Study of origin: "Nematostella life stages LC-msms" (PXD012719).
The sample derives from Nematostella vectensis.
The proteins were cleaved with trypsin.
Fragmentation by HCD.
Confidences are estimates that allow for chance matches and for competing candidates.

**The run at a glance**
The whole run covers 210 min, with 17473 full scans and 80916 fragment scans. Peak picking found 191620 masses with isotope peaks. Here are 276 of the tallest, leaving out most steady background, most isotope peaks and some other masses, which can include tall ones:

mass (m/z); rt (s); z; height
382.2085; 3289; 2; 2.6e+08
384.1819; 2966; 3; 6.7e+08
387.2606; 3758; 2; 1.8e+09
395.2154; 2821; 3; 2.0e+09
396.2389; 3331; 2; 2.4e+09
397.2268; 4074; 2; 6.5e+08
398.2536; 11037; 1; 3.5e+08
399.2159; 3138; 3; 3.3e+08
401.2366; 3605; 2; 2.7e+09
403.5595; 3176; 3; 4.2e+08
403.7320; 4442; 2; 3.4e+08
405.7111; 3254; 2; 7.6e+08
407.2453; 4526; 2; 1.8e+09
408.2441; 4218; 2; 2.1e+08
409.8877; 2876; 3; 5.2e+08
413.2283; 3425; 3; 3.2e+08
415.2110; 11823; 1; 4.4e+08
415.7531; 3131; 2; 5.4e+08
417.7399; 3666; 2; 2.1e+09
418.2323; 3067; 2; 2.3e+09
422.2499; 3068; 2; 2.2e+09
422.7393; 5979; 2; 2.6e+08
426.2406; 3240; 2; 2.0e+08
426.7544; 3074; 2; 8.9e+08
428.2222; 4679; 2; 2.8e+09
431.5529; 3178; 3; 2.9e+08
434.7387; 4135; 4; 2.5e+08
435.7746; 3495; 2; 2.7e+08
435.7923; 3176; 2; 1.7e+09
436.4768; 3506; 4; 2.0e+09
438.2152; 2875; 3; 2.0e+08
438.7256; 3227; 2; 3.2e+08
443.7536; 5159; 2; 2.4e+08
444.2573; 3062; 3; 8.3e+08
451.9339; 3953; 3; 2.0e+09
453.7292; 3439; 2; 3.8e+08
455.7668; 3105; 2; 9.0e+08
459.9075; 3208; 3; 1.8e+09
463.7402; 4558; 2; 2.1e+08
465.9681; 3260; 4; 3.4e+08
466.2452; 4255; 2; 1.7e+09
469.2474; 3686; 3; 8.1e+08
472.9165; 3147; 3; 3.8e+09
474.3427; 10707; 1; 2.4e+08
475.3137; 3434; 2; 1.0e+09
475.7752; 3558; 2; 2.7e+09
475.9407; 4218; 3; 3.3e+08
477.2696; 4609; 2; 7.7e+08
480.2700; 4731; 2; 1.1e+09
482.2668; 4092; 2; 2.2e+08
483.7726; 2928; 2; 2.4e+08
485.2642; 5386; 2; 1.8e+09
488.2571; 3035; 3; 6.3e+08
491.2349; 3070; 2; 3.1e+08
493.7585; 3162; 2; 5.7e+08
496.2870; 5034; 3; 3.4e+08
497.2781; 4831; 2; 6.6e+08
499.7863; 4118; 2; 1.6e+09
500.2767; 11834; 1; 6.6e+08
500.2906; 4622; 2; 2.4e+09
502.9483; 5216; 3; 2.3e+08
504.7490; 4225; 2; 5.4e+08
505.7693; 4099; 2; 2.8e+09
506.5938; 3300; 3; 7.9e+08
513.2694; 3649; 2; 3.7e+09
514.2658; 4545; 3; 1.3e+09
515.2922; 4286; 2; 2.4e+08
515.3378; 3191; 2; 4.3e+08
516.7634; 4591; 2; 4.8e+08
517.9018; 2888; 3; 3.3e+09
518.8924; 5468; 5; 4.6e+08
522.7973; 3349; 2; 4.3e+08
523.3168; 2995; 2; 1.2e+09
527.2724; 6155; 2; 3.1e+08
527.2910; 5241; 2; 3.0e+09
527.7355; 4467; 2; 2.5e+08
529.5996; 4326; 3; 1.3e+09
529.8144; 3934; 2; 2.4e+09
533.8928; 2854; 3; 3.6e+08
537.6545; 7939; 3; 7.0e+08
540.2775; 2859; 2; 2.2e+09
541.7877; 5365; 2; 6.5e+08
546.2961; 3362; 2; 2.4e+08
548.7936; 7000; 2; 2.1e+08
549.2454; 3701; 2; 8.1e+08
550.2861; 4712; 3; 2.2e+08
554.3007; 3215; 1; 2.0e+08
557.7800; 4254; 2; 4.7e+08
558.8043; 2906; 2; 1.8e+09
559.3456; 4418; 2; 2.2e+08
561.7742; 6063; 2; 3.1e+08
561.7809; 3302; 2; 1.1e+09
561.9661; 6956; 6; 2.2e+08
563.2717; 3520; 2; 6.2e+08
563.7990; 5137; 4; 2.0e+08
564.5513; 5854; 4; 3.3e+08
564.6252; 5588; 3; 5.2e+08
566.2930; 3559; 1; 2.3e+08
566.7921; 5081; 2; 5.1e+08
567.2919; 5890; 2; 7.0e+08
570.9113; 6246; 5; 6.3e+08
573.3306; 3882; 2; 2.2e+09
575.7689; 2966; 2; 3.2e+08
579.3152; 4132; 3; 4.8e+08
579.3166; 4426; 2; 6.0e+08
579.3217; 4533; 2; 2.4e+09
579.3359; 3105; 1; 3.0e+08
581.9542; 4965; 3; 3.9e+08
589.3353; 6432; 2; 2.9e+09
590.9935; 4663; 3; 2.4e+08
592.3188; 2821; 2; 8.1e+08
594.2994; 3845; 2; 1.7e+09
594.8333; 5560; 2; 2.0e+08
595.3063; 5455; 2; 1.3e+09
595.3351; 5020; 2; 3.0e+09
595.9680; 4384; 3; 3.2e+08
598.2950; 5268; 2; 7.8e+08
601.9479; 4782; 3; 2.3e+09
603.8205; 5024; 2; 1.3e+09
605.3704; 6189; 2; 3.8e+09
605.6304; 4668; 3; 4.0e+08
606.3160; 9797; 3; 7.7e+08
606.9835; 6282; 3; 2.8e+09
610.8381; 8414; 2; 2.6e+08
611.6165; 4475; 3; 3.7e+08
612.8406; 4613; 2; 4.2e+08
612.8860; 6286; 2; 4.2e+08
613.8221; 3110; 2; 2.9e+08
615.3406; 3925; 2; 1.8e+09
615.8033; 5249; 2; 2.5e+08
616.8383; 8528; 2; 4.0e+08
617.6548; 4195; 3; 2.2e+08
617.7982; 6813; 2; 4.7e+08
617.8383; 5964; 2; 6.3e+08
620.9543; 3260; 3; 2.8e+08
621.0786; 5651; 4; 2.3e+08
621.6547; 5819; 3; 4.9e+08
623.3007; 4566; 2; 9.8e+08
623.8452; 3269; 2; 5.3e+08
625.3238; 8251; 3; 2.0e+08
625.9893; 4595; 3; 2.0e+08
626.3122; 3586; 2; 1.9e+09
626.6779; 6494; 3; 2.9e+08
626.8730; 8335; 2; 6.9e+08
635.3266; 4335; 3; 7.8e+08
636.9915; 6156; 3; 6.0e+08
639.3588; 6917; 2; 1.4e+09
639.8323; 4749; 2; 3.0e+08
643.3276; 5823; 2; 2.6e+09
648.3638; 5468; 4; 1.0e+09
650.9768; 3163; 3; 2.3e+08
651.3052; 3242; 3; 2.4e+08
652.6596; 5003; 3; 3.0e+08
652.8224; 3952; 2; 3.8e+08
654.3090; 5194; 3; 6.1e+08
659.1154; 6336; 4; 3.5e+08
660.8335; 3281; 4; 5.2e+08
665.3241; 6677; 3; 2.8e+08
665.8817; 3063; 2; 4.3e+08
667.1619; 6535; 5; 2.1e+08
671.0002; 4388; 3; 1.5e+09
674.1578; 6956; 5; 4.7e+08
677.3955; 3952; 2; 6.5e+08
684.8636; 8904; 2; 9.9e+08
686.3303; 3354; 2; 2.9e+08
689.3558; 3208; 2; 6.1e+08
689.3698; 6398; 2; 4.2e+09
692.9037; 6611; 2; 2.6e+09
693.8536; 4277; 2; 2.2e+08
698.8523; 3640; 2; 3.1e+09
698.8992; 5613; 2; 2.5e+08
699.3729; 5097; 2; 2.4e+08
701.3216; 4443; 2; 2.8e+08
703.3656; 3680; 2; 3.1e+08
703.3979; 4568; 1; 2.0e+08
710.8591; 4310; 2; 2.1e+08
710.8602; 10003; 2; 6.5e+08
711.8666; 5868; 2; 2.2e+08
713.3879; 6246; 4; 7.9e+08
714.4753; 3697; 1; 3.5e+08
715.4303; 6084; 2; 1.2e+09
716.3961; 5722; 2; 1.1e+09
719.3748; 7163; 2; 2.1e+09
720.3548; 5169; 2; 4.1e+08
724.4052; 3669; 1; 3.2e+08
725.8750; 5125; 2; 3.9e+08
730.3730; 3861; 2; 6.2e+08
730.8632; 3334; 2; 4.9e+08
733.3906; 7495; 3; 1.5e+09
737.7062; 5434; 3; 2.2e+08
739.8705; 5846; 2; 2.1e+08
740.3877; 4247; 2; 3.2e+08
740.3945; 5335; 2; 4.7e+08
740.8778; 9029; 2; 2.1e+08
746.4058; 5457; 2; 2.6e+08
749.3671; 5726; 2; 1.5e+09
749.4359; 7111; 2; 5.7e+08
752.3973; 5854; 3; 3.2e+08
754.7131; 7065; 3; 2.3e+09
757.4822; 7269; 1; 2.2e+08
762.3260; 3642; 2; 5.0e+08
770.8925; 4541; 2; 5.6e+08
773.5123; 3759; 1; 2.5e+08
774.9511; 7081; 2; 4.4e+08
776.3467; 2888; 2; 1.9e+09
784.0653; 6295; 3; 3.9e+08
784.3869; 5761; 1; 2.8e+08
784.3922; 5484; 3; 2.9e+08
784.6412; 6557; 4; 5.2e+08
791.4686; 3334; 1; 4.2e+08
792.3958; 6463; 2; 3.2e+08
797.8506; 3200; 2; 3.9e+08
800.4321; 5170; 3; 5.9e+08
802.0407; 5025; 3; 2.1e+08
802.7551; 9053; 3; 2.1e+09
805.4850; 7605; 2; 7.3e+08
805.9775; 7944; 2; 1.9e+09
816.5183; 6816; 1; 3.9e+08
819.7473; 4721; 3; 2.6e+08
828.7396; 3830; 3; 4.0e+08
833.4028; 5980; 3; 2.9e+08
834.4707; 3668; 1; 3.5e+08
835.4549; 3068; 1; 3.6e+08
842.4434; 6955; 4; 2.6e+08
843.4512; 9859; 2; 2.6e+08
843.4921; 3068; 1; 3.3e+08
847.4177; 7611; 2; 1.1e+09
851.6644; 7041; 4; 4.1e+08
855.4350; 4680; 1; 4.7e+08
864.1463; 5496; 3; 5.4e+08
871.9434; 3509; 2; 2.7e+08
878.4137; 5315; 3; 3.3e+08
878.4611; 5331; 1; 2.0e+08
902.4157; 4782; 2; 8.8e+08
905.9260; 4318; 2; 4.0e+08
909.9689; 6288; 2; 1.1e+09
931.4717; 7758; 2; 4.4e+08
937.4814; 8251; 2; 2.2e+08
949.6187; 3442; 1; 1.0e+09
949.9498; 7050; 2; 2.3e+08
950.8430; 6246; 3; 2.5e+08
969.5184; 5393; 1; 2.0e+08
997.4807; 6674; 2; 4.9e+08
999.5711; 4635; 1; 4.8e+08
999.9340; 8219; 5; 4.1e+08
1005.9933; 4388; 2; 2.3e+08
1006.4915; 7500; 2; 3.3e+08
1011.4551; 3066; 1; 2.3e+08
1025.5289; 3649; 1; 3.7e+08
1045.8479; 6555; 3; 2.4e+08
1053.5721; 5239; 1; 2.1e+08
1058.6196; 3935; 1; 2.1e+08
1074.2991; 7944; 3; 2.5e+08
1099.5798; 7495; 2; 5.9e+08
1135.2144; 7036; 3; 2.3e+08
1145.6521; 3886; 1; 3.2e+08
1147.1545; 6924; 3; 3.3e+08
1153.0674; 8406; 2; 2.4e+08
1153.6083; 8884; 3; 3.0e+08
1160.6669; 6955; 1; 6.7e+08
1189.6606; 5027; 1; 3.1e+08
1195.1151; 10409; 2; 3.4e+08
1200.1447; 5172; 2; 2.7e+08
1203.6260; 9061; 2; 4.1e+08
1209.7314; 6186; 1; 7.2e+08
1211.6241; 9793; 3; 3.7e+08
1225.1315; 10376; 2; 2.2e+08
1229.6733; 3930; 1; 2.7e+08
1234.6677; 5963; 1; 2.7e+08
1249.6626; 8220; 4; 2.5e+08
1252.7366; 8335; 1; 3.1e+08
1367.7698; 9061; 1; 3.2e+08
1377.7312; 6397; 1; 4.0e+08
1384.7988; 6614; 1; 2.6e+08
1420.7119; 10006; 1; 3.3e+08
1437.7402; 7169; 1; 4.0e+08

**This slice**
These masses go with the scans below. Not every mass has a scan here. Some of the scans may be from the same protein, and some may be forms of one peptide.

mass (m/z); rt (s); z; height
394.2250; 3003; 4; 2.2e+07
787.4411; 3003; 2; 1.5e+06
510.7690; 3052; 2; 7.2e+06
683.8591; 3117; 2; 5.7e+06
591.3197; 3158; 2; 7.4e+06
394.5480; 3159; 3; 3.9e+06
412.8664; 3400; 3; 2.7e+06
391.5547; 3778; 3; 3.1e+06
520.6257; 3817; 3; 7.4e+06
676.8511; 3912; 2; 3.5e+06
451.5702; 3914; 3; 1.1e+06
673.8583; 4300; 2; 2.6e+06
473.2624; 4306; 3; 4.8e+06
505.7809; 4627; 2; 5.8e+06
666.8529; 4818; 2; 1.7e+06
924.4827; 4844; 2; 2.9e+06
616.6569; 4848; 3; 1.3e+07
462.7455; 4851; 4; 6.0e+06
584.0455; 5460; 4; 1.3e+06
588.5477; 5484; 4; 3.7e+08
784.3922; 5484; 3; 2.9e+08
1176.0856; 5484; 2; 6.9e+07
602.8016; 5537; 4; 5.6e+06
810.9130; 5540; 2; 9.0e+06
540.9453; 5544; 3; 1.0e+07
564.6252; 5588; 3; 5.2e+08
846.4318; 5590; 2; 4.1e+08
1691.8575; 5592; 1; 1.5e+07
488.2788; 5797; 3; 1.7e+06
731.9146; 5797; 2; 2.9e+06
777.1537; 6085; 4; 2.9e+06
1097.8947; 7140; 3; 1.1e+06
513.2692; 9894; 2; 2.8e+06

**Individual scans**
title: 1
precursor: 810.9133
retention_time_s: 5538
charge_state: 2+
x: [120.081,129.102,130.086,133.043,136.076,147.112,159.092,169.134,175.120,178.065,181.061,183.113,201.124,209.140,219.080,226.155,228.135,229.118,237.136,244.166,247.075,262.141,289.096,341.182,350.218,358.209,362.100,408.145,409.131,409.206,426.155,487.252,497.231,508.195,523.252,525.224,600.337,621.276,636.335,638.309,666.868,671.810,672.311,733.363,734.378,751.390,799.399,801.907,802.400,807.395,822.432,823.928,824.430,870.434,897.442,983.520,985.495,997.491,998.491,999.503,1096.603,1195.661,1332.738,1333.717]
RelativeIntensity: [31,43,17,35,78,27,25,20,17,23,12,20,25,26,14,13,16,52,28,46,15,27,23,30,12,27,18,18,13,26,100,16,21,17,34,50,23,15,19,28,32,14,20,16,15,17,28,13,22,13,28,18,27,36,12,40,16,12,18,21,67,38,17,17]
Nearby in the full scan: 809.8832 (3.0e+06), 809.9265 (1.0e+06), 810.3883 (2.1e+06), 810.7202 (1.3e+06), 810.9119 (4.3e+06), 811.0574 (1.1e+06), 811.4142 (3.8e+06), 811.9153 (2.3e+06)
Assignments:
m/z 426.155: b3
m/z 136.076: immonium Y
m/z 1096.603: y9
m/z 525.224: b4
m/z 129.102: y1-H2O
m/z 983.520: y8
m/z 1195.661: y10
m/z 870.434: y7
m/z 133.043: a1
m/z 523.252: y4
m/z 666.868: y11++
m/z 120.081: immonium F
m/z 638.309: b5
m/z 237.136: int. HV
m/z 822.432: b7
m/z 799.399: y6
m/z 262.141: y2
m/z 147.112: y1
m/z 409.206: y3
m/z 209.140: int. HV-CO
m/z 289.096: b2
m/z 802.400: prec-NH3++
m/z 497.231: a4
m/z 636.335: y5
m/z 408.145: b3-H2O
m/z 130.086: y1-NH3
m/z 1332.738: y11
m/z 508.195: b4-NH3
m/z 751.390: b6
m/z 228.135: int. LN
m/z 985.495: b8
m/z 621.276: b5-NH3
m/z 801.907: prec-H2O++
m/z 409.131: b3-NH3
m/z 350.218: int. HVI
Peptide call: C(+57.02)QHVILAYLNFDK
Match probability: 0.99

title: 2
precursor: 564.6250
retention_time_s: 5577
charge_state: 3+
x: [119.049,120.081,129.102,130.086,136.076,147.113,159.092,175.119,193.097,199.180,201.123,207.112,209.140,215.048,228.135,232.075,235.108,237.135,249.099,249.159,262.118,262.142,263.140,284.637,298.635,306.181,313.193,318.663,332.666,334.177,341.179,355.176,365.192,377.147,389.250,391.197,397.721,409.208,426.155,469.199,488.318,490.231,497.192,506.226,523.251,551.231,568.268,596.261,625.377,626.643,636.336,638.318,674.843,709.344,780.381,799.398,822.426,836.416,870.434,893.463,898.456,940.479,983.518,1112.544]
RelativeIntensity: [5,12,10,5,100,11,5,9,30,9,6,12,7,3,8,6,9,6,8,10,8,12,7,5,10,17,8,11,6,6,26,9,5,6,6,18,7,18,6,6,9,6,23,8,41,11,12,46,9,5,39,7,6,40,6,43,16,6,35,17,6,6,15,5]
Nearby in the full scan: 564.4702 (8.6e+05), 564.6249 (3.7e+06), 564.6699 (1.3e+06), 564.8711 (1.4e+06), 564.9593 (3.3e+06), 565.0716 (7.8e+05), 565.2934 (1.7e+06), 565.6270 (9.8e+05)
Compared with scan 1, the neutral mass is about 71.04 Da heavier. The peaks in common include that scan's y1, y2, y3, y4, y5, y6, y7 and y8. Shifted by that mass: scan 1's b3 to 497.192 (b4 here), b4 to 596.261 (b5 here), b5 to 709.344 (b6 here), b6 to 822.426 (b7 here), b7 to 893.463 (b8 here).
Assignments:
m/z 136.076: immonium Y
m/z 596.261: b5
m/z 799.398: y6
m/z 523.251: y4
m/z 709.344: b6
m/z 636.336: y5
m/z 870.434: y7
m/z 497.192: b4
m/z 391.197: y3-H2O
m/z 409.208: y3
m/z 893.463: b8
m/z 822.426: b7
m/z 983.518: y8
m/z 120.081: immonium F
m/z 262.142: y2
m/z 568.268: a5
m/z 207.112: int. AY-CO
m/z 147.113: y1
m/z 129.102: y1-H2O
m/z 298.635: b5++
m/z 355.176: b6++
m/z 235.108: int. AY
m/z 249.099: b4++
m/z 506.226: y4-NH3
m/z 262.118: int. NF
m/z 228.135: int. LN
m/z 209.140: int. HV-CO
m/z 232.075: b2
m/z 237.135: int. HV
m/z 377.147: int. NFD
m/z 469.199: a4
m/z 426.155: int. C(+57.02)QH
m/z 490.231: int. LNFD
m/z 365.192: int. QHV
m/z 130.086: y1-NH3
Peptide call: AC(+57.02)QHVILAYLNFDK
Match probability: 0.99

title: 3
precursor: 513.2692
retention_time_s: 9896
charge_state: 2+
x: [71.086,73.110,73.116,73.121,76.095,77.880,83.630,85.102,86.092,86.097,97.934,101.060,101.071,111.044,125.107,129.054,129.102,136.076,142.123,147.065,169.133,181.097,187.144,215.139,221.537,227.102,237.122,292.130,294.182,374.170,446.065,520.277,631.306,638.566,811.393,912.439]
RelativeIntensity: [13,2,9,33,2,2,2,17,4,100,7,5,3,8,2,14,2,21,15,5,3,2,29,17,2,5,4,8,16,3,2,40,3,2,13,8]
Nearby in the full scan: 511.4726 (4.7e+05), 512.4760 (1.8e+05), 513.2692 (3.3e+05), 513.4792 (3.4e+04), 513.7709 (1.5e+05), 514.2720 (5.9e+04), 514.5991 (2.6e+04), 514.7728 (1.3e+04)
Assignments:
m/z 86.097: immonium L/I
m/z 520.277: y4
m/z 187.144: a2
m/z 136.076: immonium Y
m/z 215.139: b2
m/z 294.182: y2
m/z 811.393: y6
m/z 292.130: int. YQ
m/z 912.439: y7
m/z 227.102: int. PE
m/z 374.170: int. PEF
m/z 631.306: y5-NH3
m/z 101.071: immonium Q
m/z 129.102: y1-H2O
Peptide call: ITYQPEFK
Match probability: 0.98

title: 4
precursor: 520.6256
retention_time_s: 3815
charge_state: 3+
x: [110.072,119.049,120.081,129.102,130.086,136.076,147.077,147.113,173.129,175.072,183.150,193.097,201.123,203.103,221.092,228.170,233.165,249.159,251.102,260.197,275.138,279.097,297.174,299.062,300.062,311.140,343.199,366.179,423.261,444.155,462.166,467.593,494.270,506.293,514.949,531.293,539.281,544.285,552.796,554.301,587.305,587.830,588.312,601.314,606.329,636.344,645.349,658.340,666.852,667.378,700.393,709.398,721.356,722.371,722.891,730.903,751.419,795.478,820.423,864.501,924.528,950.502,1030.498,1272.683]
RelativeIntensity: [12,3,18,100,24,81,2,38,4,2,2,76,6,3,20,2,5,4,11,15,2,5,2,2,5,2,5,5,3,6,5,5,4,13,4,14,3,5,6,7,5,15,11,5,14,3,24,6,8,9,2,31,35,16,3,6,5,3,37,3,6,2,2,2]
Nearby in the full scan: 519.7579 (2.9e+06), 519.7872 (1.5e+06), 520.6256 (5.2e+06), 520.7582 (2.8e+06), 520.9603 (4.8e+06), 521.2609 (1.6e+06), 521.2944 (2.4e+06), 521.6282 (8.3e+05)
Assignments: none made
Peptide call: no peptide assigned

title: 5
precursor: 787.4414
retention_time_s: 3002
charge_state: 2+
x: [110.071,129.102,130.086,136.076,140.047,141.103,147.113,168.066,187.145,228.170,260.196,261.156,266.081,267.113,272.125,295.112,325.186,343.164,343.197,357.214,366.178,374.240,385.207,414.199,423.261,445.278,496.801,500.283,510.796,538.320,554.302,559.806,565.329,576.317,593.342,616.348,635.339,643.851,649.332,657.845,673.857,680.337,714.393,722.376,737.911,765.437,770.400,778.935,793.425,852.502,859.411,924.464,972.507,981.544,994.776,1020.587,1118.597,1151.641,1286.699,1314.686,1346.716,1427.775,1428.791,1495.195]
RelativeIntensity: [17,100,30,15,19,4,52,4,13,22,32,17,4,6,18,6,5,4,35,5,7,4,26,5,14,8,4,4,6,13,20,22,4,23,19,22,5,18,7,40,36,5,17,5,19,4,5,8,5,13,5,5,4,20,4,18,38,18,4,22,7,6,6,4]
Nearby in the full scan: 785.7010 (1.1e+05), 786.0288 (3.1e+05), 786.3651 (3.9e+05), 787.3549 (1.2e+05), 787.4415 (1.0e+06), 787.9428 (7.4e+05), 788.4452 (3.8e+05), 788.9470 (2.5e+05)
Assignments:
m/z 129.102: y1-H2O
m/z 147.113: y1
m/z 657.845: b10++
m/z 1118.597: y8
m/z 673.857: y10++
m/z 343.197: b3
m/z 260.196: y2
m/z 130.086: y1-NH3
m/z 576.317: b9++
m/z 559.806: y8++
m/z 1314.686: b10
m/z 228.170: b2
m/z 616.348: y9++
m/z 981.544: y7
m/z 554.302: y4
m/z 593.342: b5
m/z 737.911: y11++
m/z 1020.587: b8
m/z 110.071: immonium H
m/z 714.393: b11++
m/z 136.076: immonium Y
m/z 423.261: y3
m/z 852.502: y6
m/z 778.935: prec-NH3++
m/z 649.332: b10-NH3++
m/z 366.178: int. DIH
m/z 1346.716: y10
m/z 1428.791: b11 13C
m/z 295.112: int. MY
m/z 510.796: b8++
m/z 1427.775: b11
m/z 325.186: b3-H2O
m/z 357.214: int. KDI
m/z 722.376: b6
m/z 1286.699: a10
Peptide call: VKDIHEK(+57.02)IMYIK
Match probability: 0.75

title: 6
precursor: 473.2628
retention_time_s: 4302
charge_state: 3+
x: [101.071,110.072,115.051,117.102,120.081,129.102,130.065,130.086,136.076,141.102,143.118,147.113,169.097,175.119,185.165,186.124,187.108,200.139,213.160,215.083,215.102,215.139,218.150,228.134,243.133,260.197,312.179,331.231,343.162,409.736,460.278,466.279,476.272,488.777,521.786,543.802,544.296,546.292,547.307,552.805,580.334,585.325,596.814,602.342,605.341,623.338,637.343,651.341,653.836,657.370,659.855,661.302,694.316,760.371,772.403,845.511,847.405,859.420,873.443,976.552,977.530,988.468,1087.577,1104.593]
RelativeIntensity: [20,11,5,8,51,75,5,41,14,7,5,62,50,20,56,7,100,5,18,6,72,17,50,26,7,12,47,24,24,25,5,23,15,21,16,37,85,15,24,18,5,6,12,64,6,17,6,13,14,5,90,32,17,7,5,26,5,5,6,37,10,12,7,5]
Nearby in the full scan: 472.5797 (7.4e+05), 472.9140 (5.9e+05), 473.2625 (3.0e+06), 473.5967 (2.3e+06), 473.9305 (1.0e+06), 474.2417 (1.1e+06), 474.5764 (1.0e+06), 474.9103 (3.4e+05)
Assignments:
m/z 187.108: a2
m/z 659.855: y11++
m/z 544.296: y9-NH3++
m/z 129.102: y1-H2O
m/z 215.102: b2
m/z 602.342: y10++
m/z 147.113: y1
m/z 218.150: y2
m/z 130.086: y1-NH3
m/z 976.552: y8
m/z 543.802: y9-H2O++
m/z 228.134: int. VQ
m/z 845.511: y7
m/z 331.231: y3
m/z 343.162: int. DVQ
m/z 547.307: y5
m/z 488.777: y8++
m/z 101.071: immonium Q
m/z 552.805: y9++
m/z 215.139: int. EI-CO
m/z 651.341: y11-NH3++
m/z 243.133: int. EI
m/z 1087.577: y9-NH3
m/z 200.139: y2-H2O
m/z 1104.593: y9
m/z 460.278: y4
Peptide call: VDVQMK(+57.02)LSEIAK
Match probability: 0.75

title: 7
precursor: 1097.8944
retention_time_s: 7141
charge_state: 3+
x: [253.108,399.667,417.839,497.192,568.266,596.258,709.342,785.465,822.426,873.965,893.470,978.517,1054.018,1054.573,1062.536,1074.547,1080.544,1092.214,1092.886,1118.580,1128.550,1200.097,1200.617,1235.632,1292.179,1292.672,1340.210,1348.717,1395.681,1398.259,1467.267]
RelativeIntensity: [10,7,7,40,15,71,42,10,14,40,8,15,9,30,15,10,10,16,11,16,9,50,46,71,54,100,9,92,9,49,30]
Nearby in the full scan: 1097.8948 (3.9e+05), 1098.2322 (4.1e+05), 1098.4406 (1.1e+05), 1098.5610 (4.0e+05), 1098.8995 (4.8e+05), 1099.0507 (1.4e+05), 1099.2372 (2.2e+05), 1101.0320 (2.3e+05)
Relative to scan 2, this peptide measures about 1599.81 Da heavier. The peaks in common include scan 2's b4, b5, b6, b7 and b8.
Assignments:
m/z 1292.672: y21++ 13C
m/z 1348.717: y22++
m/z 596.258: b5
m/z 1235.632: y20++
m/z 1292.179: y21++
m/z 1200.097: y19++
m/z 1398.259: y23++
m/z 709.342: b6
m/z 873.965: y14++
m/z 497.192: b4
m/z 1118.580: y18++
m/z 1092.214: prec-NH3+++
m/z 568.266: a5
m/z 822.426: b7
m/z 1340.210: y22-NH3++
m/z 893.470: b8
Peptide call: AC(+57.02)QHVILAYLNFDKC(+57.02)TELRVESVWALR
Match probability: 0.90

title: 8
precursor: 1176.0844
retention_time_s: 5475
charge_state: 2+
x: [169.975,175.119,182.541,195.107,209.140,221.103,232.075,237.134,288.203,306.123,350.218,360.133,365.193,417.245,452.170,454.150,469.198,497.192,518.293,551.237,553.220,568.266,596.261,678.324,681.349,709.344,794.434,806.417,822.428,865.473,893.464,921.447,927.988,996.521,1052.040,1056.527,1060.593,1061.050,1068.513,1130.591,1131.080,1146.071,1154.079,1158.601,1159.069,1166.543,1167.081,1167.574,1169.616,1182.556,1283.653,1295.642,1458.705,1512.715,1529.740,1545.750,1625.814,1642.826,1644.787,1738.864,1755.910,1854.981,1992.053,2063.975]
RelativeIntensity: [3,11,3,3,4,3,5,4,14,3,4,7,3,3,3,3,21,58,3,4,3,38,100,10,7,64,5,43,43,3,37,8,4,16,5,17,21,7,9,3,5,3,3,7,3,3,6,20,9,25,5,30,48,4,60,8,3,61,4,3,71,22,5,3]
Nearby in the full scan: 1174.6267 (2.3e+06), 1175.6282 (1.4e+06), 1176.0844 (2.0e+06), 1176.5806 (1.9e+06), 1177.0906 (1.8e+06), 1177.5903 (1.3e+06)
Relative to scan 2, this peptide measures about 659.30 Da heavier. The peaks in common include that scan's b2, b4, b5, b6, b7 and b8. Moved by the same mass: scan 2's y1 to 806.417 (y6 here), y2 to 921.447 (y7 here), y3 to 1068.513 (y8 here), y4 to 1182.556 (y9 here), y5 to 1295.642 (y10 here).
Assignments:
m/z 596.261: b5
m/z 1755.910: y14
m/z 709.344: b6
m/z 1642.826: y13
m/z 1529.740: y12
m/z 497.192: b4
m/z 1458.705: y11
m/z 806.417: y6
m/z 822.428: b7
m/z 568.266: a5
m/z 893.464: b8
m/z 1295.642: y10
m/z 1182.556: y9
m/z 1854.981: y15
m/z 469.198: a4
m/z 1167.574: prec-NH3++
m/z 1056.527: b9
m/z 996.521: y16++
m/z 288.203: y2
m/z 175.119: y1
m/z 678.324: y5
m/z 1169.616: b10
m/z 1068.513: y8
m/z 1545.750: b13
m/z 921.447: y7
m/z 681.349: a6
m/z 360.133: b3
m/z 1167.081: prec-H2O++
m/z 794.434: a7
m/z 1052.040: y17-NH3++
m/z 232.075: b2
m/z 1283.653: b11
m/z 1992.053: y16
m/z 209.140: int. HV-CO
m/z 1512.715: y12-NH3
m/z 237.134: int. HV
m/z 350.218: int. HVI
m/z 927.988: y15++
m/z 518.293: y4
m/z 365.193: int. QHV
m/z 2063.975: b17
m/z 417.245: y3
m/z 865.473: a8
Peptide call: AC(+57.02)QHVILAYLNFDKC(+57.02)TELR
Match probability: 0.99

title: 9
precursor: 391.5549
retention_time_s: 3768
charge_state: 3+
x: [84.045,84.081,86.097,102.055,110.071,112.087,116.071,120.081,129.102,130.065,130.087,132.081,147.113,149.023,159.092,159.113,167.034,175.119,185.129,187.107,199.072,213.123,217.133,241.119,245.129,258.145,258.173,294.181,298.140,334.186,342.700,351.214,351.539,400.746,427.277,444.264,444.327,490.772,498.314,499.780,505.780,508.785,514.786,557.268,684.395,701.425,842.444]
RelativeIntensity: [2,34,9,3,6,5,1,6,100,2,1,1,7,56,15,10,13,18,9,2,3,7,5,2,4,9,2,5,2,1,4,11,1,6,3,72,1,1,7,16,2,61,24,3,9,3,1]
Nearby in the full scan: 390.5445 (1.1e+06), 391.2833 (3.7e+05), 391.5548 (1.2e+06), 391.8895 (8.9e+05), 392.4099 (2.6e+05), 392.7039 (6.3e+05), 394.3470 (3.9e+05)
Assignments:
m/z 129.102: a1
m/z 444.264: y7++
m/z 508.785: y8++
m/z 175.119: y1
m/z 499.780: b8++
m/z 159.092: immonium W
m/z 351.214: y5++
m/z 159.113: int. SV-CO
m/z 258.145: a2
m/z 684.395: y5-NH3
m/z 185.129: int. AL
m/z 86.097: immonium L/I
m/z 498.314: y4-NH3
m/z 400.746: y6++
m/z 112.087: immonium R-NH3
m/z 342.700: y5-NH3++
m/z 427.277: y3-NH3
m/z 701.425: y5
m/z 102.055: immonium E
m/z 84.045: immonium E-H2O
m/z 187.107: int. SV
m/z 258.173: y4++
m/z 842.444: b7
m/z 490.772: b8-H2O++
Peptide call: (+57.02)-VESVWALRR
Match probability: 0.90

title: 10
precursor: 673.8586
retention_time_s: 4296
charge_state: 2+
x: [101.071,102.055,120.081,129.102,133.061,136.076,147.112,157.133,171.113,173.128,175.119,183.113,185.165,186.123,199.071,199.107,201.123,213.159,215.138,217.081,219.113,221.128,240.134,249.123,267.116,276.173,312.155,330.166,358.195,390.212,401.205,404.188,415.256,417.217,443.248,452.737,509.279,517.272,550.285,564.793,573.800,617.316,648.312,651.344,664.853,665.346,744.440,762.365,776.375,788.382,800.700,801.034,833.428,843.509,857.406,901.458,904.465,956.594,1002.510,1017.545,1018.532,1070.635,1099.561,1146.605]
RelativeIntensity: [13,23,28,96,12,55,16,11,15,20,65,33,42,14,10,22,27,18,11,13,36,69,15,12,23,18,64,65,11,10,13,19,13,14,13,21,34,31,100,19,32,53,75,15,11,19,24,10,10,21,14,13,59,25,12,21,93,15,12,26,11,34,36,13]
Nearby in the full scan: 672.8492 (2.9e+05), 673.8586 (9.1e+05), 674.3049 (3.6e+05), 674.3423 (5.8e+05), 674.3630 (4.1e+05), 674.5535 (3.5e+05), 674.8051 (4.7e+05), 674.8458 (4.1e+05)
Assignments:
m/z 904.465: y7
m/z 648.312: y5
m/z 175.119: y1
m/z 330.166: b3
m/z 312.155: b3-H2O
m/z 833.428: y6
m/z 617.316: y10++
m/z 509.279: y8++
m/z 183.113: b2-H2O
m/z 573.800: y9++
m/z 517.272: y4
m/z 201.123: b2
m/z 1017.545: y8
m/z 102.055: immonium E
m/z 452.737: y7++
m/z 173.128: a2
m/z 564.793: y9-H2O++
m/z 665.346: prec-NH3++
m/z 404.188: y3
m/z 417.217: y6++
m/z 217.081: int. SE
m/z 415.256: a4
m/z 401.205: int. SEIA
m/z 443.248: b4
m/z 664.853: prec-H2O++
m/z 199.071: int. SE-H2O
Peptide call: LSEIAK(+57.02)MLNDR
Match probability: 0.90

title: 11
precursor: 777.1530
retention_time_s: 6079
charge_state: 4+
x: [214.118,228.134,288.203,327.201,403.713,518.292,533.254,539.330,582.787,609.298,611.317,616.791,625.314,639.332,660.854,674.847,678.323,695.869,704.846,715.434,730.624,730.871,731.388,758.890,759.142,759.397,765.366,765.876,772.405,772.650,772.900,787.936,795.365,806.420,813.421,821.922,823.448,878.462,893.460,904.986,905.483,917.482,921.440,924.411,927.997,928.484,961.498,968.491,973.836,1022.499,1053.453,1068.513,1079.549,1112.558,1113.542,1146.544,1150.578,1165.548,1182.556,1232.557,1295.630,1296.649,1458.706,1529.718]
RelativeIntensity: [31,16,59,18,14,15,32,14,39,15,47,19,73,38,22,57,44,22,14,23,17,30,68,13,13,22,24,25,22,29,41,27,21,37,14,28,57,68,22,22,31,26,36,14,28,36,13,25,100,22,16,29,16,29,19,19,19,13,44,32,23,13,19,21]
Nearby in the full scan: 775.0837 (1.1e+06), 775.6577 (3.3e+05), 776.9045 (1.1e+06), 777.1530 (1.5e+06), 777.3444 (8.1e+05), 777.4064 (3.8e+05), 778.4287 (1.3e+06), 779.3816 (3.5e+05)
Assignments:
m/z 973.836: y25+++
m/z 625.314: b12++
m/z 731.388: b14++
m/z 878.462: y14++
m/z 288.203: y2
m/z 823.448: b16++
m/z 674.847: b13++
m/z 678.323: y5
m/z 1182.556: y9
m/z 772.900: prec-NH3++++ 13C2
m/z 806.420: y6
m/z 921.440: y7
m/z 905.483: b17++ 13C
m/z 730.871: y25++++ 13C
m/z 1112.558: b11
m/z 1068.513: y8
m/z 772.650: prec-NH3++++ 13C
m/z 927.997: y15++
m/z 821.922: y13++
m/z 787.936: b15++
m/z 765.366: y12++
m/z 1295.630: y10
m/z 904.986: b17++
m/z 772.405: prec-NH3++++
m/z 759.397: y26++++ 13C2
m/z 1529.718: y12
m/z 1458.706: y11
m/z 616.791: b12-NH3++
m/z 730.624: y25++++
m/z 228.134: int. LN
m/z 518.292: y4
m/z 403.713: y6++
m/z 759.142: y26++++ 13C
m/z 1165.548: y9-NH3
m/z 758.890: y26++++
Peptide call: AIGNAGLRAC(+57.02)QHVILAYLNFDKC(+57.02)TELR as its M+2 isotope
Match probability: 0.99

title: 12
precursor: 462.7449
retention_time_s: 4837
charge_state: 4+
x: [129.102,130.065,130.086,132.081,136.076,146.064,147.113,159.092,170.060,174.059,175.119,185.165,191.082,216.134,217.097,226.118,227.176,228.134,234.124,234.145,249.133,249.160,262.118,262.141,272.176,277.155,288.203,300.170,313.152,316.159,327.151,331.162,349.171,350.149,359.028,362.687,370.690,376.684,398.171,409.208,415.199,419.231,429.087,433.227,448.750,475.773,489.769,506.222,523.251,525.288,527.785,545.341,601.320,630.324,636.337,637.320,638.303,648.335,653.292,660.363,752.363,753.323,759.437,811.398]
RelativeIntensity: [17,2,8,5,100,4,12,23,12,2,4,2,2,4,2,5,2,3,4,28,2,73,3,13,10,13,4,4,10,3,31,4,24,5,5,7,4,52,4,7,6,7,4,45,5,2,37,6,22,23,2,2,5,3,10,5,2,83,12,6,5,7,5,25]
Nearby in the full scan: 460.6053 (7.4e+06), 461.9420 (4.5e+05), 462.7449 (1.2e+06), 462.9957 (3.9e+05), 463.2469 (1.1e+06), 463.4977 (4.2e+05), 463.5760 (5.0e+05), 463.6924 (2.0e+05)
Against scan 2, this peptide measures about 156.10 Da heavier. Shared peaks include scan 2's y1, y2, y3, y4 and y5. Shifted by that mass, divided by the ion's charge: that scan's b4 to 653.292 (b5 here), b4++ to 327.151 (b5++ here), b5 to 752.363 (b6 here), b5++ to 376.684 (b6++ here), b6++ to 433.227 (b7++ here).
Assignments:
m/z 136.076: immonium Y
m/z 249.160: int. YL-CO
m/z 376.684: b6++
m/z 433.227: b7++
m/z 489.769: b8++
m/z 327.151: b5++
m/z 525.288: b9++
m/z 523.251: y4
m/z 129.102: y1-H2O
m/z 277.155: int. YL
m/z 262.141: y2
m/z 147.113: y1
m/z 653.292: b5
m/z 636.337: y5
m/z 130.086: y1-NH3
m/z 409.208: y3
m/z 506.222: y4-NH3
m/z 752.363: b6
m/z 234.124: int. NF-CO
m/z 228.134: int. LN
m/z 262.118: int. NF
m/z 227.176: int. IL
Peptide call: RAC(+57.02)QHVILAYLNFDK
Match probability: 0.99

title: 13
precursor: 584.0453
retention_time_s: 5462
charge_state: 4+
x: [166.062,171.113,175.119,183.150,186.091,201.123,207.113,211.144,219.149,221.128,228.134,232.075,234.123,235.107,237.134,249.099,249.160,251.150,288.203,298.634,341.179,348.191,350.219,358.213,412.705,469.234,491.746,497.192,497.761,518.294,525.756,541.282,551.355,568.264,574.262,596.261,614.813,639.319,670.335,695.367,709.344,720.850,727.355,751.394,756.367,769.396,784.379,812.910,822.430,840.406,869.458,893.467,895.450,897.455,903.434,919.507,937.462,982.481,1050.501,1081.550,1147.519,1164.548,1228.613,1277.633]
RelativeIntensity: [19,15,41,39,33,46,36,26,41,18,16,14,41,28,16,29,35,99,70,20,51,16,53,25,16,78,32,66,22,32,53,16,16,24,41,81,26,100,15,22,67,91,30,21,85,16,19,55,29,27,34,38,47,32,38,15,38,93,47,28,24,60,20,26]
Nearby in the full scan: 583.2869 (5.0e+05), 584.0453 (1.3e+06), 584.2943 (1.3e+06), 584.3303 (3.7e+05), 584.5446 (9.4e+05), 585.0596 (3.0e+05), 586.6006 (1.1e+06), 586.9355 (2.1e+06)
Compared with scan 8, this peptide measures about 18.00 Da lighter. The peaks in common include that scan's b4, b5, b6, b7, b8, y1, y2 and y4. Moved by the same mass: scan 8's y7 to 903.434, y8 to 1050.501, y9 to 1164.548, y10 to 1277.633.
Assignments:
m/z 639.319: y10++
m/z 720.850: y11++
m/z 756.367: y12++
m/z 596.261: b5
m/z 288.203: y2
m/z 709.344: b6
m/z 497.192: b4
m/z 1164.548: y9
m/z 812.910: y13++
m/z 525.756: y8++
m/z 350.219: int. HVI
m/z 1050.501: y8
m/z 574.262: y9-NH3++
m/z 175.119: y1
m/z 903.434: y7
m/z 893.467: b8
m/z 207.113: int. AY-CO
m/z 869.458: y14++
m/z 518.294: y4
m/z 249.099: b4++
m/z 822.430: b7
m/z 235.107: int. AY
m/z 1277.633: y10
m/z 568.264: a5
m/z 1147.519: y9-NH3
m/z 298.634: b5++
m/z 228.134: int. LN
m/z 348.191: int. LAY
m/z 237.134: int. HV
m/z 232.075: b2
Peptide call: AC(+57.02)QHVILAYLNFD(-18.01)KC(+57.02)TELR
Match probability: 0.85

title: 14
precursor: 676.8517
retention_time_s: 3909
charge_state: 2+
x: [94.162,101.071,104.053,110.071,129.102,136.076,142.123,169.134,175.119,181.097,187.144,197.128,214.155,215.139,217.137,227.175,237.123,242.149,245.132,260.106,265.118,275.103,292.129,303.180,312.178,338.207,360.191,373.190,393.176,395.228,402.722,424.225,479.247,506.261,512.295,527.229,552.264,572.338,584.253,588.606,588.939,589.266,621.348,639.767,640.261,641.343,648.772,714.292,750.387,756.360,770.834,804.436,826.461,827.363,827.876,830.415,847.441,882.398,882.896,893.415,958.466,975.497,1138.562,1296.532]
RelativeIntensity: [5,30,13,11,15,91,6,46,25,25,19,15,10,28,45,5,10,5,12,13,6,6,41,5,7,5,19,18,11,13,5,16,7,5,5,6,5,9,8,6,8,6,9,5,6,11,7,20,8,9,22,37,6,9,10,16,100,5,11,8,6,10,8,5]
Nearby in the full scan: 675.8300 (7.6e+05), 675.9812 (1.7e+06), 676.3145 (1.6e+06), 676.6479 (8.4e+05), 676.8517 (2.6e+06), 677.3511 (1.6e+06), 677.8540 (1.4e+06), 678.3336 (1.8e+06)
Compared with scan 3, the neutral mass is about 327.17 Da heavier. Recurring here: scan 3's b2. Shifted by that mass: scan 3's y2 to 621.348 (y4 here), y4 to 847.441 (y6 here), y6 to 1138.562 (y8 here).
Assignments:
m/z 847.441: y6
m/z 136.076: immonium Y
m/z 101.071: immonium Q
m/z 215.139: b2
m/z 175.119: y1
m/z 360.191: b3-H2O
m/z 187.144: a2
m/z 424.225: y6++
m/z 830.415: y6-NH3
m/z 197.128: b2-H2O
m/z 393.176: int. TYQ
m/z 975.497: y7
m/z 621.348: y4
m/z 750.387: y5
m/z 1138.562: y8
m/z 479.247: y7-H2O++
m/z 958.466: y7-NH3
m/z 303.180: y2
m/z 506.261: b4
Peptide call: ITYQPEFK(+43.01)QR
Match probability: 0.90

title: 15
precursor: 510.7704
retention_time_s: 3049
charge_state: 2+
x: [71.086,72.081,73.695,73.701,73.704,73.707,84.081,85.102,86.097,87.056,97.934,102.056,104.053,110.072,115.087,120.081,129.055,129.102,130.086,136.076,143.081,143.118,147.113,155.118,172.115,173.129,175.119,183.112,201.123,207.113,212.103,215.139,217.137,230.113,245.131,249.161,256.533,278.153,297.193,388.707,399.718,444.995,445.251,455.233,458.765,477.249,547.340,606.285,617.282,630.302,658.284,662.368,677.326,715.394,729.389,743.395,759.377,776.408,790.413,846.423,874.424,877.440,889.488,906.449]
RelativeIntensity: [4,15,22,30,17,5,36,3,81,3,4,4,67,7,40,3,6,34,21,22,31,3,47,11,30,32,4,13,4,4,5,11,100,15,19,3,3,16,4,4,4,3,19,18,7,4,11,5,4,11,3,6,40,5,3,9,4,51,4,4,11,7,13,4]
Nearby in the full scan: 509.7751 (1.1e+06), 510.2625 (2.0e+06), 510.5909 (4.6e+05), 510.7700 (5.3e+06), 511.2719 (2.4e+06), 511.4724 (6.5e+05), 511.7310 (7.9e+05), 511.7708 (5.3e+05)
Assignments:
m/z 217.137: a2
m/z 86.097: immonium L/I
m/z 104.053: immonium M
m/z 776.408: y6
m/z 147.113: y1
m/z 84.081: immonium K-NH3
m/z 129.102: y1-H2O
m/z 130.086: y1-NH3
m/z 245.131: b2
m/z 445.251: y7++
m/z 278.153: y2
m/z 889.488: y7
m/z 874.424: b7
m/z 547.340: y4
m/z 630.302: b5
m/z 743.395: b6
m/z 662.368: y5
m/z 715.394: a6
m/z 759.377: y6-NH3
m/z 388.707: y6++
m/z 87.056: immonium N
Peptide call: MLNDRLMK
Match probability: 0.99

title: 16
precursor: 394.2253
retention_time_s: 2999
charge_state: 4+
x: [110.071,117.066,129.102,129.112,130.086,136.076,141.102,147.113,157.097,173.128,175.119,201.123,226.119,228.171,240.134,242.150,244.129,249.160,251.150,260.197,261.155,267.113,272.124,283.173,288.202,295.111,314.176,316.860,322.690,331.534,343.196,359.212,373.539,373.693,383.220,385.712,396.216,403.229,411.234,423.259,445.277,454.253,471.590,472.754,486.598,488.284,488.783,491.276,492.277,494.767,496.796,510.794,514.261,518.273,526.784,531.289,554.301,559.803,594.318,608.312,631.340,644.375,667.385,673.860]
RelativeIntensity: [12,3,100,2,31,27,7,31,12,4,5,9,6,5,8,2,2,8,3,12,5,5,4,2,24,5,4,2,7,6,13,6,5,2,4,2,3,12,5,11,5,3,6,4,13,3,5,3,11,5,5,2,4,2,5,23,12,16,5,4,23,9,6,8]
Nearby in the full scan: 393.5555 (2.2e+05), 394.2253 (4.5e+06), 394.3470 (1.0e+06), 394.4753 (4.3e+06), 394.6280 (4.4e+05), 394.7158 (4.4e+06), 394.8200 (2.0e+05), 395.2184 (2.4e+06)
Assignments:
m/z 129.102: y1-H2O
m/z 130.086: y1-NH3
m/z 147.113: y1
m/z 136.076: immonium Y
m/z 559.803: y8++
m/z 343.196: b3
m/z 110.071: immonium H
m/z 260.197: y2
m/z 554.301: y4
m/z 423.259: y3
m/z 492.277: y11+++
m/z 673.860: y10++
m/z 667.385: y5
m/z 411.234: y9+++
m/z 373.539: y8+++
m/z 228.171: b2
m/z 491.276: y7++
m/z 454.253: b7++
m/z 510.794: b8++
Peptide call: VKDIHEK(+57.02)IMYIK
Match probability: 0.50
Next best: VKDIHE(+57.02)KIMYIK (confidence 0.15); VKDIH(+57.02)EKIMYIK (confidence 0.10)
Positional isomers that this scan does not fully resolve.

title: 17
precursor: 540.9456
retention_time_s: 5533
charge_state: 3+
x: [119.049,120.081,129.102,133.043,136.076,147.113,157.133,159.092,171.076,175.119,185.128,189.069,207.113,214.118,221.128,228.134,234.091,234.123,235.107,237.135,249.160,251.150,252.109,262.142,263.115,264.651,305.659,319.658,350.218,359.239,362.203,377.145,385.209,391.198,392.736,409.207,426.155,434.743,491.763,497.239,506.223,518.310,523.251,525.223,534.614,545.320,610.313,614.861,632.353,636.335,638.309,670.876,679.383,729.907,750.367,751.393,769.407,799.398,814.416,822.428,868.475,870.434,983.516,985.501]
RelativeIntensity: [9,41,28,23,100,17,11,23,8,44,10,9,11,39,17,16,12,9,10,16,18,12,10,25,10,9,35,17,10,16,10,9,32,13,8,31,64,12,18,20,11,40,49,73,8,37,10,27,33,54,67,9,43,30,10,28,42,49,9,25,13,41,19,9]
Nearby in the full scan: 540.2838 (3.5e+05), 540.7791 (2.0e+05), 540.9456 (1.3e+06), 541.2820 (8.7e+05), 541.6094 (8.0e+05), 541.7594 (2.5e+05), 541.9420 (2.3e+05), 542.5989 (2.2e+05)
Same neutral mass as scan 1, at another charge and at about the same time. Shared peaks include that scan's y1, y2, y3, y4, y5, y6, y7 and y8.
Assignments:
m/z 136.076: immonium Y
m/z 525.223: b4
m/z 638.309: b5
m/z 426.155: b3
m/z 636.335: y5
m/z 523.251: y4
m/z 799.398: y6
m/z 870.434: y7
m/z 120.081: immonium F
m/z 409.207: y3
m/z 129.102: y1-H2O
m/z 751.393: b6
m/z 262.142: y2
m/z 822.428: b7
m/z 133.043: a1
m/z 983.516: y8
m/z 147.113: y1
m/z 319.658: b5++
m/z 228.134: int. LN
m/z 237.135: int. HV
m/z 391.198: y3-H2O
m/z 157.133: int. LA-CO
m/z 207.113: int. AY-CO
m/z 506.223: y4-NH3
m/z 235.107: int. AY
m/z 350.218: int. HVI
m/z 263.115: b4++
m/z 185.128: int. LA
m/z 610.313: a5
m/z 985.501: b8
m/z 377.145: int. NFD
Peptide call: C(+57.02)QHVILAYLNFDK
Match probability: 0.99

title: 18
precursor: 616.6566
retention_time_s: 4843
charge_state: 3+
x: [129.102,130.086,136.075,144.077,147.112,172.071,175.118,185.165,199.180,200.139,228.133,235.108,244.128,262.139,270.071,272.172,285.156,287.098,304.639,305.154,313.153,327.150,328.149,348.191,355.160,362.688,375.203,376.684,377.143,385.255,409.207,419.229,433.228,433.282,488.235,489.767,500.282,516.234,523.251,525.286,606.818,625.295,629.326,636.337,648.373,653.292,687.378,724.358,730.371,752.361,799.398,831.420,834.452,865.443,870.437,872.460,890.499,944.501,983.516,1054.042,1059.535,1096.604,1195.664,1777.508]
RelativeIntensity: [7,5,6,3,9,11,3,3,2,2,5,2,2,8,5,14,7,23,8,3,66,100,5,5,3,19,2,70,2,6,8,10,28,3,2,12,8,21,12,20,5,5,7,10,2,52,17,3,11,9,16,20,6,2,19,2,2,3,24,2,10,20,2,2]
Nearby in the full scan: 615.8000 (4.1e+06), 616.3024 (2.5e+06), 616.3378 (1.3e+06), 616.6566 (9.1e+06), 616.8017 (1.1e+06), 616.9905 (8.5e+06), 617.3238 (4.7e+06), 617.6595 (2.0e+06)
Same neutral mass as scan 12, in a different charge state and at about the same time. Shared peaks include that scan's b7++, b8++, b9++, y1, y2, y3, y4 and y5.
Assignments:
m/z 327.150: b5++
m/z 376.684: b6++
m/z 653.292: b5
m/z 433.228: b7++
m/z 983.516: y8
m/z 516.234: b4
m/z 1096.604: y9
m/z 525.286: b9++
m/z 870.437: y7
m/z 799.398: y6
m/z 489.767: b8++
m/z 523.251: y4
m/z 636.337: y5
m/z 752.361: b6
m/z 147.112: y1
m/z 262.139: y2
m/z 409.207: y3
m/z 129.102: y1-H2O
m/z 136.075: immonium Y
m/z 606.818: b10++
m/z 130.086: y1-NH3
m/z 348.191: int. LAY
m/z 625.295: a5
m/z 228.133: int. LN
m/z 200.139: int. LN-CO
m/z 244.128: y2-H2O
m/z 865.443: b7
m/z 235.108: int. AY
m/z 375.203: int. LNF
m/z 377.143: int. NFD
m/z 1195.664: y10
Peptide call: RAC(+57.02)QHVILAYLNFDK
Match probability: 0.99

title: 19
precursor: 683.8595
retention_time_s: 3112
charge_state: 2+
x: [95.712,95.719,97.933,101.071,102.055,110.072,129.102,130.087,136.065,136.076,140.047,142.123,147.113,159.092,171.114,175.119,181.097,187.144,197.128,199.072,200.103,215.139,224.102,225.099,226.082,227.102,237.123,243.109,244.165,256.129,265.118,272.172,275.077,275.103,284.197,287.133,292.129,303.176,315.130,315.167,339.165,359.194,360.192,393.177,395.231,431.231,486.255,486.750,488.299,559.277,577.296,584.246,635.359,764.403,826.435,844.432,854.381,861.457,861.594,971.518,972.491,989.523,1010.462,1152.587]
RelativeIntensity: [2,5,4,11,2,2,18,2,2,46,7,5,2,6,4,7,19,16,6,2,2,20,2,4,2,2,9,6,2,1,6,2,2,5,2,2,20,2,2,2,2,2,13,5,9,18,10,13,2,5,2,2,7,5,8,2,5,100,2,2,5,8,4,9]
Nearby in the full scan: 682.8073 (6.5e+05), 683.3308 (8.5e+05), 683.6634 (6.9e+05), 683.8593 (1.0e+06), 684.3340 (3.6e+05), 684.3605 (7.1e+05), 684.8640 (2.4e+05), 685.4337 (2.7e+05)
Compared with scan 14, the neutral mass is about 14.02 Da heavier. Shared peaks include that scan's b2, y1 and y2. Shifted by that mass, divided by the ion's charge: that scan's y4 to 635.359, y5 to 764.403, y6 to 861.457, y6++ to 431.231, y7 to 989.523.
Assignments:
m/z 861.457: y6
m/z 136.076: immonium Y
m/z 292.129: int. YQ
m/z 215.139: b2
m/z 431.231: y6++
m/z 187.144: a2
m/z 360.192: b3-H2O
m/z 486.750: y7-NH3++
m/z 101.071: immonium Q
m/z 486.255: y7-H2O++
m/z 237.123: int. TY-CO
m/z 1152.587: y8
m/z 989.523: y7
m/z 635.359: y4
m/z 175.119: y1
m/z 265.118: int. TY
m/z 197.128: b2-H2O
m/z 393.177: int. TYQ
m/z 972.491: y7-NH3
m/z 764.403: y5
m/z 844.432: y6-NH3
m/z 971.518: y7-H2O
m/z 488.299: y3
m/z 303.176: y2
m/z 227.102: int. PE
m/z 102.055: immonium E
Peptide call: ITYQPEFK(+57.02)QR
Match probability: 0.90

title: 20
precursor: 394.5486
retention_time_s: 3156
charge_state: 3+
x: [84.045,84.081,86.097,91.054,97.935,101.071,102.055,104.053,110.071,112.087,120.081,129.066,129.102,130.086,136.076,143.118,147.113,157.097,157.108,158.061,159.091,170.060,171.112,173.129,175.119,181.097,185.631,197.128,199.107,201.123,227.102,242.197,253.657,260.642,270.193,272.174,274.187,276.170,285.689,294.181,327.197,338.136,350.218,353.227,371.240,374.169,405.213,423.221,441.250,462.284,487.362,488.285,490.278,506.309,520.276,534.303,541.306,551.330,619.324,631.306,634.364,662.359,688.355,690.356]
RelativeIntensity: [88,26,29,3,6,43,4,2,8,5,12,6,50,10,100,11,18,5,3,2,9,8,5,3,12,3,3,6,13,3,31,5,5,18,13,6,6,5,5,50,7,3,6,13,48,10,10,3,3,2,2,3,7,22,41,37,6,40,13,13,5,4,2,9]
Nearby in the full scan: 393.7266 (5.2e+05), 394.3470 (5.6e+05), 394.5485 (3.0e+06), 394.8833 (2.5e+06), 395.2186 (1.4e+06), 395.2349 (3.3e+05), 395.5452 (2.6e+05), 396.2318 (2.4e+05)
Relative to scan 3, this peptide measures about 156.10 Da heavier. Recurring here: that scan's y2 and y4. Shifted by that mass: scan 3's b2 to 371.240 (b3 here).
Assignments:
m/z 136.076: immonium Y
m/z 84.045: immonium E-H2O
m/z 129.102: y1-H2O
m/z 294.181: y2
m/z 371.240: b3
m/z 101.071: immonium Q
m/z 520.276: y4
m/z 534.303: b4
m/z 227.102: int. PE
m/z 86.097: immonium L/I
m/z 84.081: immonium K-NH3
m/z 506.309: a4
m/z 147.113: y1
m/z 260.642: y4++
m/z 631.306: y5-NH3
m/z 353.227: b3-H2O
m/z 270.193: b2
m/z 199.107: int. PE-CO
m/z 120.081: immonium F
m/z 405.213: y3-H2O
m/z 130.086: y1-NH3
m/z 374.169: int. PEF
m/z 242.197: a2
m/z 276.170: y2-H2O
m/z 634.364: a5
m/z 112.087: immonium R-NH3
m/z 102.055: immonium E
m/z 662.359: b5
m/z 423.221: y3
Peptide call: RITYQPEFK
Match probability: 0.99

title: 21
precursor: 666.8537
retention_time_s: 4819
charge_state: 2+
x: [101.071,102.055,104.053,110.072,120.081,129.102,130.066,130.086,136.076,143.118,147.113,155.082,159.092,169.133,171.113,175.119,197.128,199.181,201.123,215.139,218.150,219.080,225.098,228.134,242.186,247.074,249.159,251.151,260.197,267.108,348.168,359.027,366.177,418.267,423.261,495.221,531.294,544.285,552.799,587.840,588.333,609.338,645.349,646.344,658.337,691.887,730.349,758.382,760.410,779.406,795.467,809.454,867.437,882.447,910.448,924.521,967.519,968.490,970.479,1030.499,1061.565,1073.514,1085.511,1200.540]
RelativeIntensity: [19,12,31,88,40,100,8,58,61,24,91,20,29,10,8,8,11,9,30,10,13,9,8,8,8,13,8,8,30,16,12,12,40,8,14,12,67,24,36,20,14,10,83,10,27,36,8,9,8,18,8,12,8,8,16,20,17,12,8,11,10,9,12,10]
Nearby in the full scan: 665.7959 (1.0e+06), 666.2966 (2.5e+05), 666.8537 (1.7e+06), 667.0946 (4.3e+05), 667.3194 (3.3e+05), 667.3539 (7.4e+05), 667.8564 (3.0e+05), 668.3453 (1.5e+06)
Assignments: none made
Peptide call: not identified

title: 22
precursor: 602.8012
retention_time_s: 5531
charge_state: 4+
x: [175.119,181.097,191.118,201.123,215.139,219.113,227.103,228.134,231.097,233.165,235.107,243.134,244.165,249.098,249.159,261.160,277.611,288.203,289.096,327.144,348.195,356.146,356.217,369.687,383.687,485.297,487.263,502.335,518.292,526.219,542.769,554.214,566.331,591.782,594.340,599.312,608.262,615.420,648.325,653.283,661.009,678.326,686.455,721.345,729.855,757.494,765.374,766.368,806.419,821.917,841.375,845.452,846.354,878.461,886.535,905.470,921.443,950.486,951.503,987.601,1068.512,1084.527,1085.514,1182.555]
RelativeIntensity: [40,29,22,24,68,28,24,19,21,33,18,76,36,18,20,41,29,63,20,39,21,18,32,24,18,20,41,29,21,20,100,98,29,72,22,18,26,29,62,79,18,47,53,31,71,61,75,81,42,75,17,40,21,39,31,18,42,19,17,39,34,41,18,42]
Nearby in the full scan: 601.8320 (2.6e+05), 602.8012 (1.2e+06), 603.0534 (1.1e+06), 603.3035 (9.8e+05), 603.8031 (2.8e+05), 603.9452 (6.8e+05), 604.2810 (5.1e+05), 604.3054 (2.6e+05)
Against scan 8, this peptide measures about 57.02 Da heavier. Recurring here: scan 8's y1, y2, y4, y5, y6, y7, y8 and y9. Moved by the same mass: that scan's b2 to 289.096, b4 to 554.214, b5 to 653.283, b6 to 766.368, b8 to 950.486.
Assignments:
m/z 554.214: b4
m/z 766.368: b6
m/z 653.283: b5
m/z 243.134: int. EL
m/z 821.917: y13++
m/z 765.374: y12++
m/z 591.782: y9++
m/z 729.855: y11++
m/z 215.139: int. EL-CO
m/z 288.203: y2
m/z 648.325: y10++
m/z 678.326: y5
m/z 806.419: y6
m/z 1182.555: y9
m/z 921.443: y7
m/z 175.119: y1
m/z 327.144: b5++
m/z 878.461: y14++
m/z 1068.512: y8
m/z 721.345: y11-NH3++
m/z 277.611: b4++
m/z 518.292: y4
m/z 348.195: int. LAY
m/z 231.097: int. TE
m/z 289.096: b2
m/z 526.219: a4
m/z 950.486: b8
m/z 228.134: int. LN
m/z 235.107: int. AY
m/z 383.687: b6++
Peptide call: (+57.02)-AC(+57.02)QHVILAYLNFDKC(+57.02)TELR
Match probability: 0.65
Next best: AC(+57.02)QH(+57.02)VILAYLNFDKC(+57.02)TELR (confidence 0.20)
Positional isomers that this scan does not fully resolve.

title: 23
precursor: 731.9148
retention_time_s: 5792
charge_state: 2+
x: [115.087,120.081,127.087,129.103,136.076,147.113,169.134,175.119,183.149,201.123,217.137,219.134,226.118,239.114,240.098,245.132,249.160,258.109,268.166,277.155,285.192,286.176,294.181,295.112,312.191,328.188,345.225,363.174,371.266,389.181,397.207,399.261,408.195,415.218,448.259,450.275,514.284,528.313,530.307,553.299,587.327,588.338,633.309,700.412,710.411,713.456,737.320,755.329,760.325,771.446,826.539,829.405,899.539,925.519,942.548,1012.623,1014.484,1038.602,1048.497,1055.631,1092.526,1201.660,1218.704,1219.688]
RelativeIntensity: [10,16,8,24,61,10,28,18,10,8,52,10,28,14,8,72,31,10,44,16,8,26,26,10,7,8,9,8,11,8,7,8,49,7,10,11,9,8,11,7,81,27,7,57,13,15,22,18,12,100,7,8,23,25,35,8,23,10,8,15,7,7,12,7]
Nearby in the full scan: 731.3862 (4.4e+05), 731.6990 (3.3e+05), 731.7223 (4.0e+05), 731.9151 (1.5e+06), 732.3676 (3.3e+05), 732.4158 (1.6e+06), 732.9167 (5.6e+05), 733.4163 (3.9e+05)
Assignments:
m/z 771.446: y8
m/z 587.327: y6
m/z 245.132: b2
m/z 136.076: immonium Y
m/z 700.412: y7
m/z 217.137: a2
m/z 408.195: b3
m/z 942.548: y9
m/z 249.160: int. YI-CO
m/z 925.519: y9-NH3
m/z 175.119: y1
m/z 277.155: int. YI
m/z 1055.631: y10
m/z 1218.704: y11
m/z 530.307: y5
m/z 295.112: int. MY
m/z 1038.602: y10-NH3
m/z 345.225: y3
m/z 528.313: y10++
m/z 285.192: int. IK(+43.01)
m/z 1201.660: y11-NH3
Peptide call: IMYIK(+43.01)AIGNAGLR
Match probability: 0.90

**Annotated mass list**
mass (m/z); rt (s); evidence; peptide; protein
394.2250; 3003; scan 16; VKDIHEK(+57.02)IMYIK (only a guess); Vitellogenin (A7S177), if the peptide is right
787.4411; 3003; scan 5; VKDIHEK(+57.02)IMYIK (uncertain); Vitellogenin (A7S177), if the peptide is right
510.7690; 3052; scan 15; MLNDRLMK; Vitellogenin (A7S177)
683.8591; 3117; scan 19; ITYQPEFK(+57.02)QR; Vitellogenin (A7S177)
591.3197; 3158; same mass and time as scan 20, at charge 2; RITYQPEFK; Vitellogenin (A7S177)
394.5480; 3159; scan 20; RITYQPEFK; Vitellogenin (A7S177)
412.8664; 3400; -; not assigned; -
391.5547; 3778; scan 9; (+57.02)-VESVWALRR; Vitellogenin (A7S177)
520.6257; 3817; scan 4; not assigned; -
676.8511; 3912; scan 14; ITYQPEFK(+43.01)QR; Vitellogenin (A7S177)
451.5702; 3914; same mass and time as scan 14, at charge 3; ITYQPEFK(+43.01)QR; Vitellogenin (A7S177)
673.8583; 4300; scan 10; LSEIAK(+57.02)MLNDR; Vitellogenin (A7S177)
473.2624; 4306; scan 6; VDVQMK(+57.02)LSEIAK (uncertain); Vitellogenin (A7S177), if the peptide is right
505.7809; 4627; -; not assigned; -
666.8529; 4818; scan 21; not assigned; -
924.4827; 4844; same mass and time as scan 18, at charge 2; RAC(+57.02)QHVILAYLNFDK; Vitellogenin (A7S177)
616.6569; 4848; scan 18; RAC(+57.02)QHVILAYLNFDK; Vitellogenin (A7S177)
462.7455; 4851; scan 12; RAC(+57.02)QHVILAYLNFDK; Vitellogenin (A7S177)
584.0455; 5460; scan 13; AC(+57.02)QHVILAYLNFD(-18.01)KC(+57.02)TELR; Vitellogenin (A7S177)
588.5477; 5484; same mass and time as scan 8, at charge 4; AC(+57.02)QHVILAYLNFDKC(+57.02)TELR; Vitellogenin (A7S177)
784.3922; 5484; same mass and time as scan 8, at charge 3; AC(+57.02)QHVILAYLNFDKC(+57.02)TELR; Vitellogenin (A7S177)
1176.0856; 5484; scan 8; AC(+57.02)QHVILAYLNFDKC(+57.02)TELR; Vitellogenin (A7S177)
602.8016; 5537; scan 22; (+57.02)-AC(+57.02)QHVILAYLNFDKC(+57.02)TELR (site uncertain); Vitellogenin (A7S177)
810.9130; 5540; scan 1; C(+57.02)QHVILAYLNFDK; Vitellogenin (A7S177)
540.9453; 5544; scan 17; C(+57.02)QHVILAYLNFDK; Vitellogenin (A7S177)
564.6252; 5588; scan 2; AC(+57.02)QHVILAYLNFDK; Vitellogenin (A7S177)
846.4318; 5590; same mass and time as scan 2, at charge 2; AC(+57.02)QHVILAYLNFDK; Vitellogenin (A7S177)
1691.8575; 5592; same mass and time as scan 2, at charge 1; AC(+57.02)QHVILAYLNFDK; Vitellogenin (A7S177)
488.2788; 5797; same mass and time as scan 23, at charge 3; IMYIK(+43.01)AIGNAGLR; Vitellogenin (A7S177)
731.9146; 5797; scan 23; IMYIK(+43.01)AIGNAGLR; Vitellogenin (A7S177)
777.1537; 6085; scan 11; AIGNAGLRAC(+57.02)QHVILAYLNFDKC(+57.02)TELR as its M+2 isotope; Vitellogenin (A7S177)
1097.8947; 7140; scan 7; AC(+57.02)QHVILAYLNFDKC(+57.02)TELRVESVWALR; Vitellogenin (A7S177)
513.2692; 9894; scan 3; ITYQPEFK; Vitellogenin (A7S177)

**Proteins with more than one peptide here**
- Scans 1, 2, 3, 7, 8, 9, 10, 11, 12, 13, 14, 15, 17, 18, 19, 20, 22 and 23: 13 peptides of Vitellogenin (NEMVEDRAFT_v1g205229, A7S177). These scans cover residues 526-536, 543-556 and 564-604 of its 1488 residues. Scans 5, 6 and 16 may belong here too.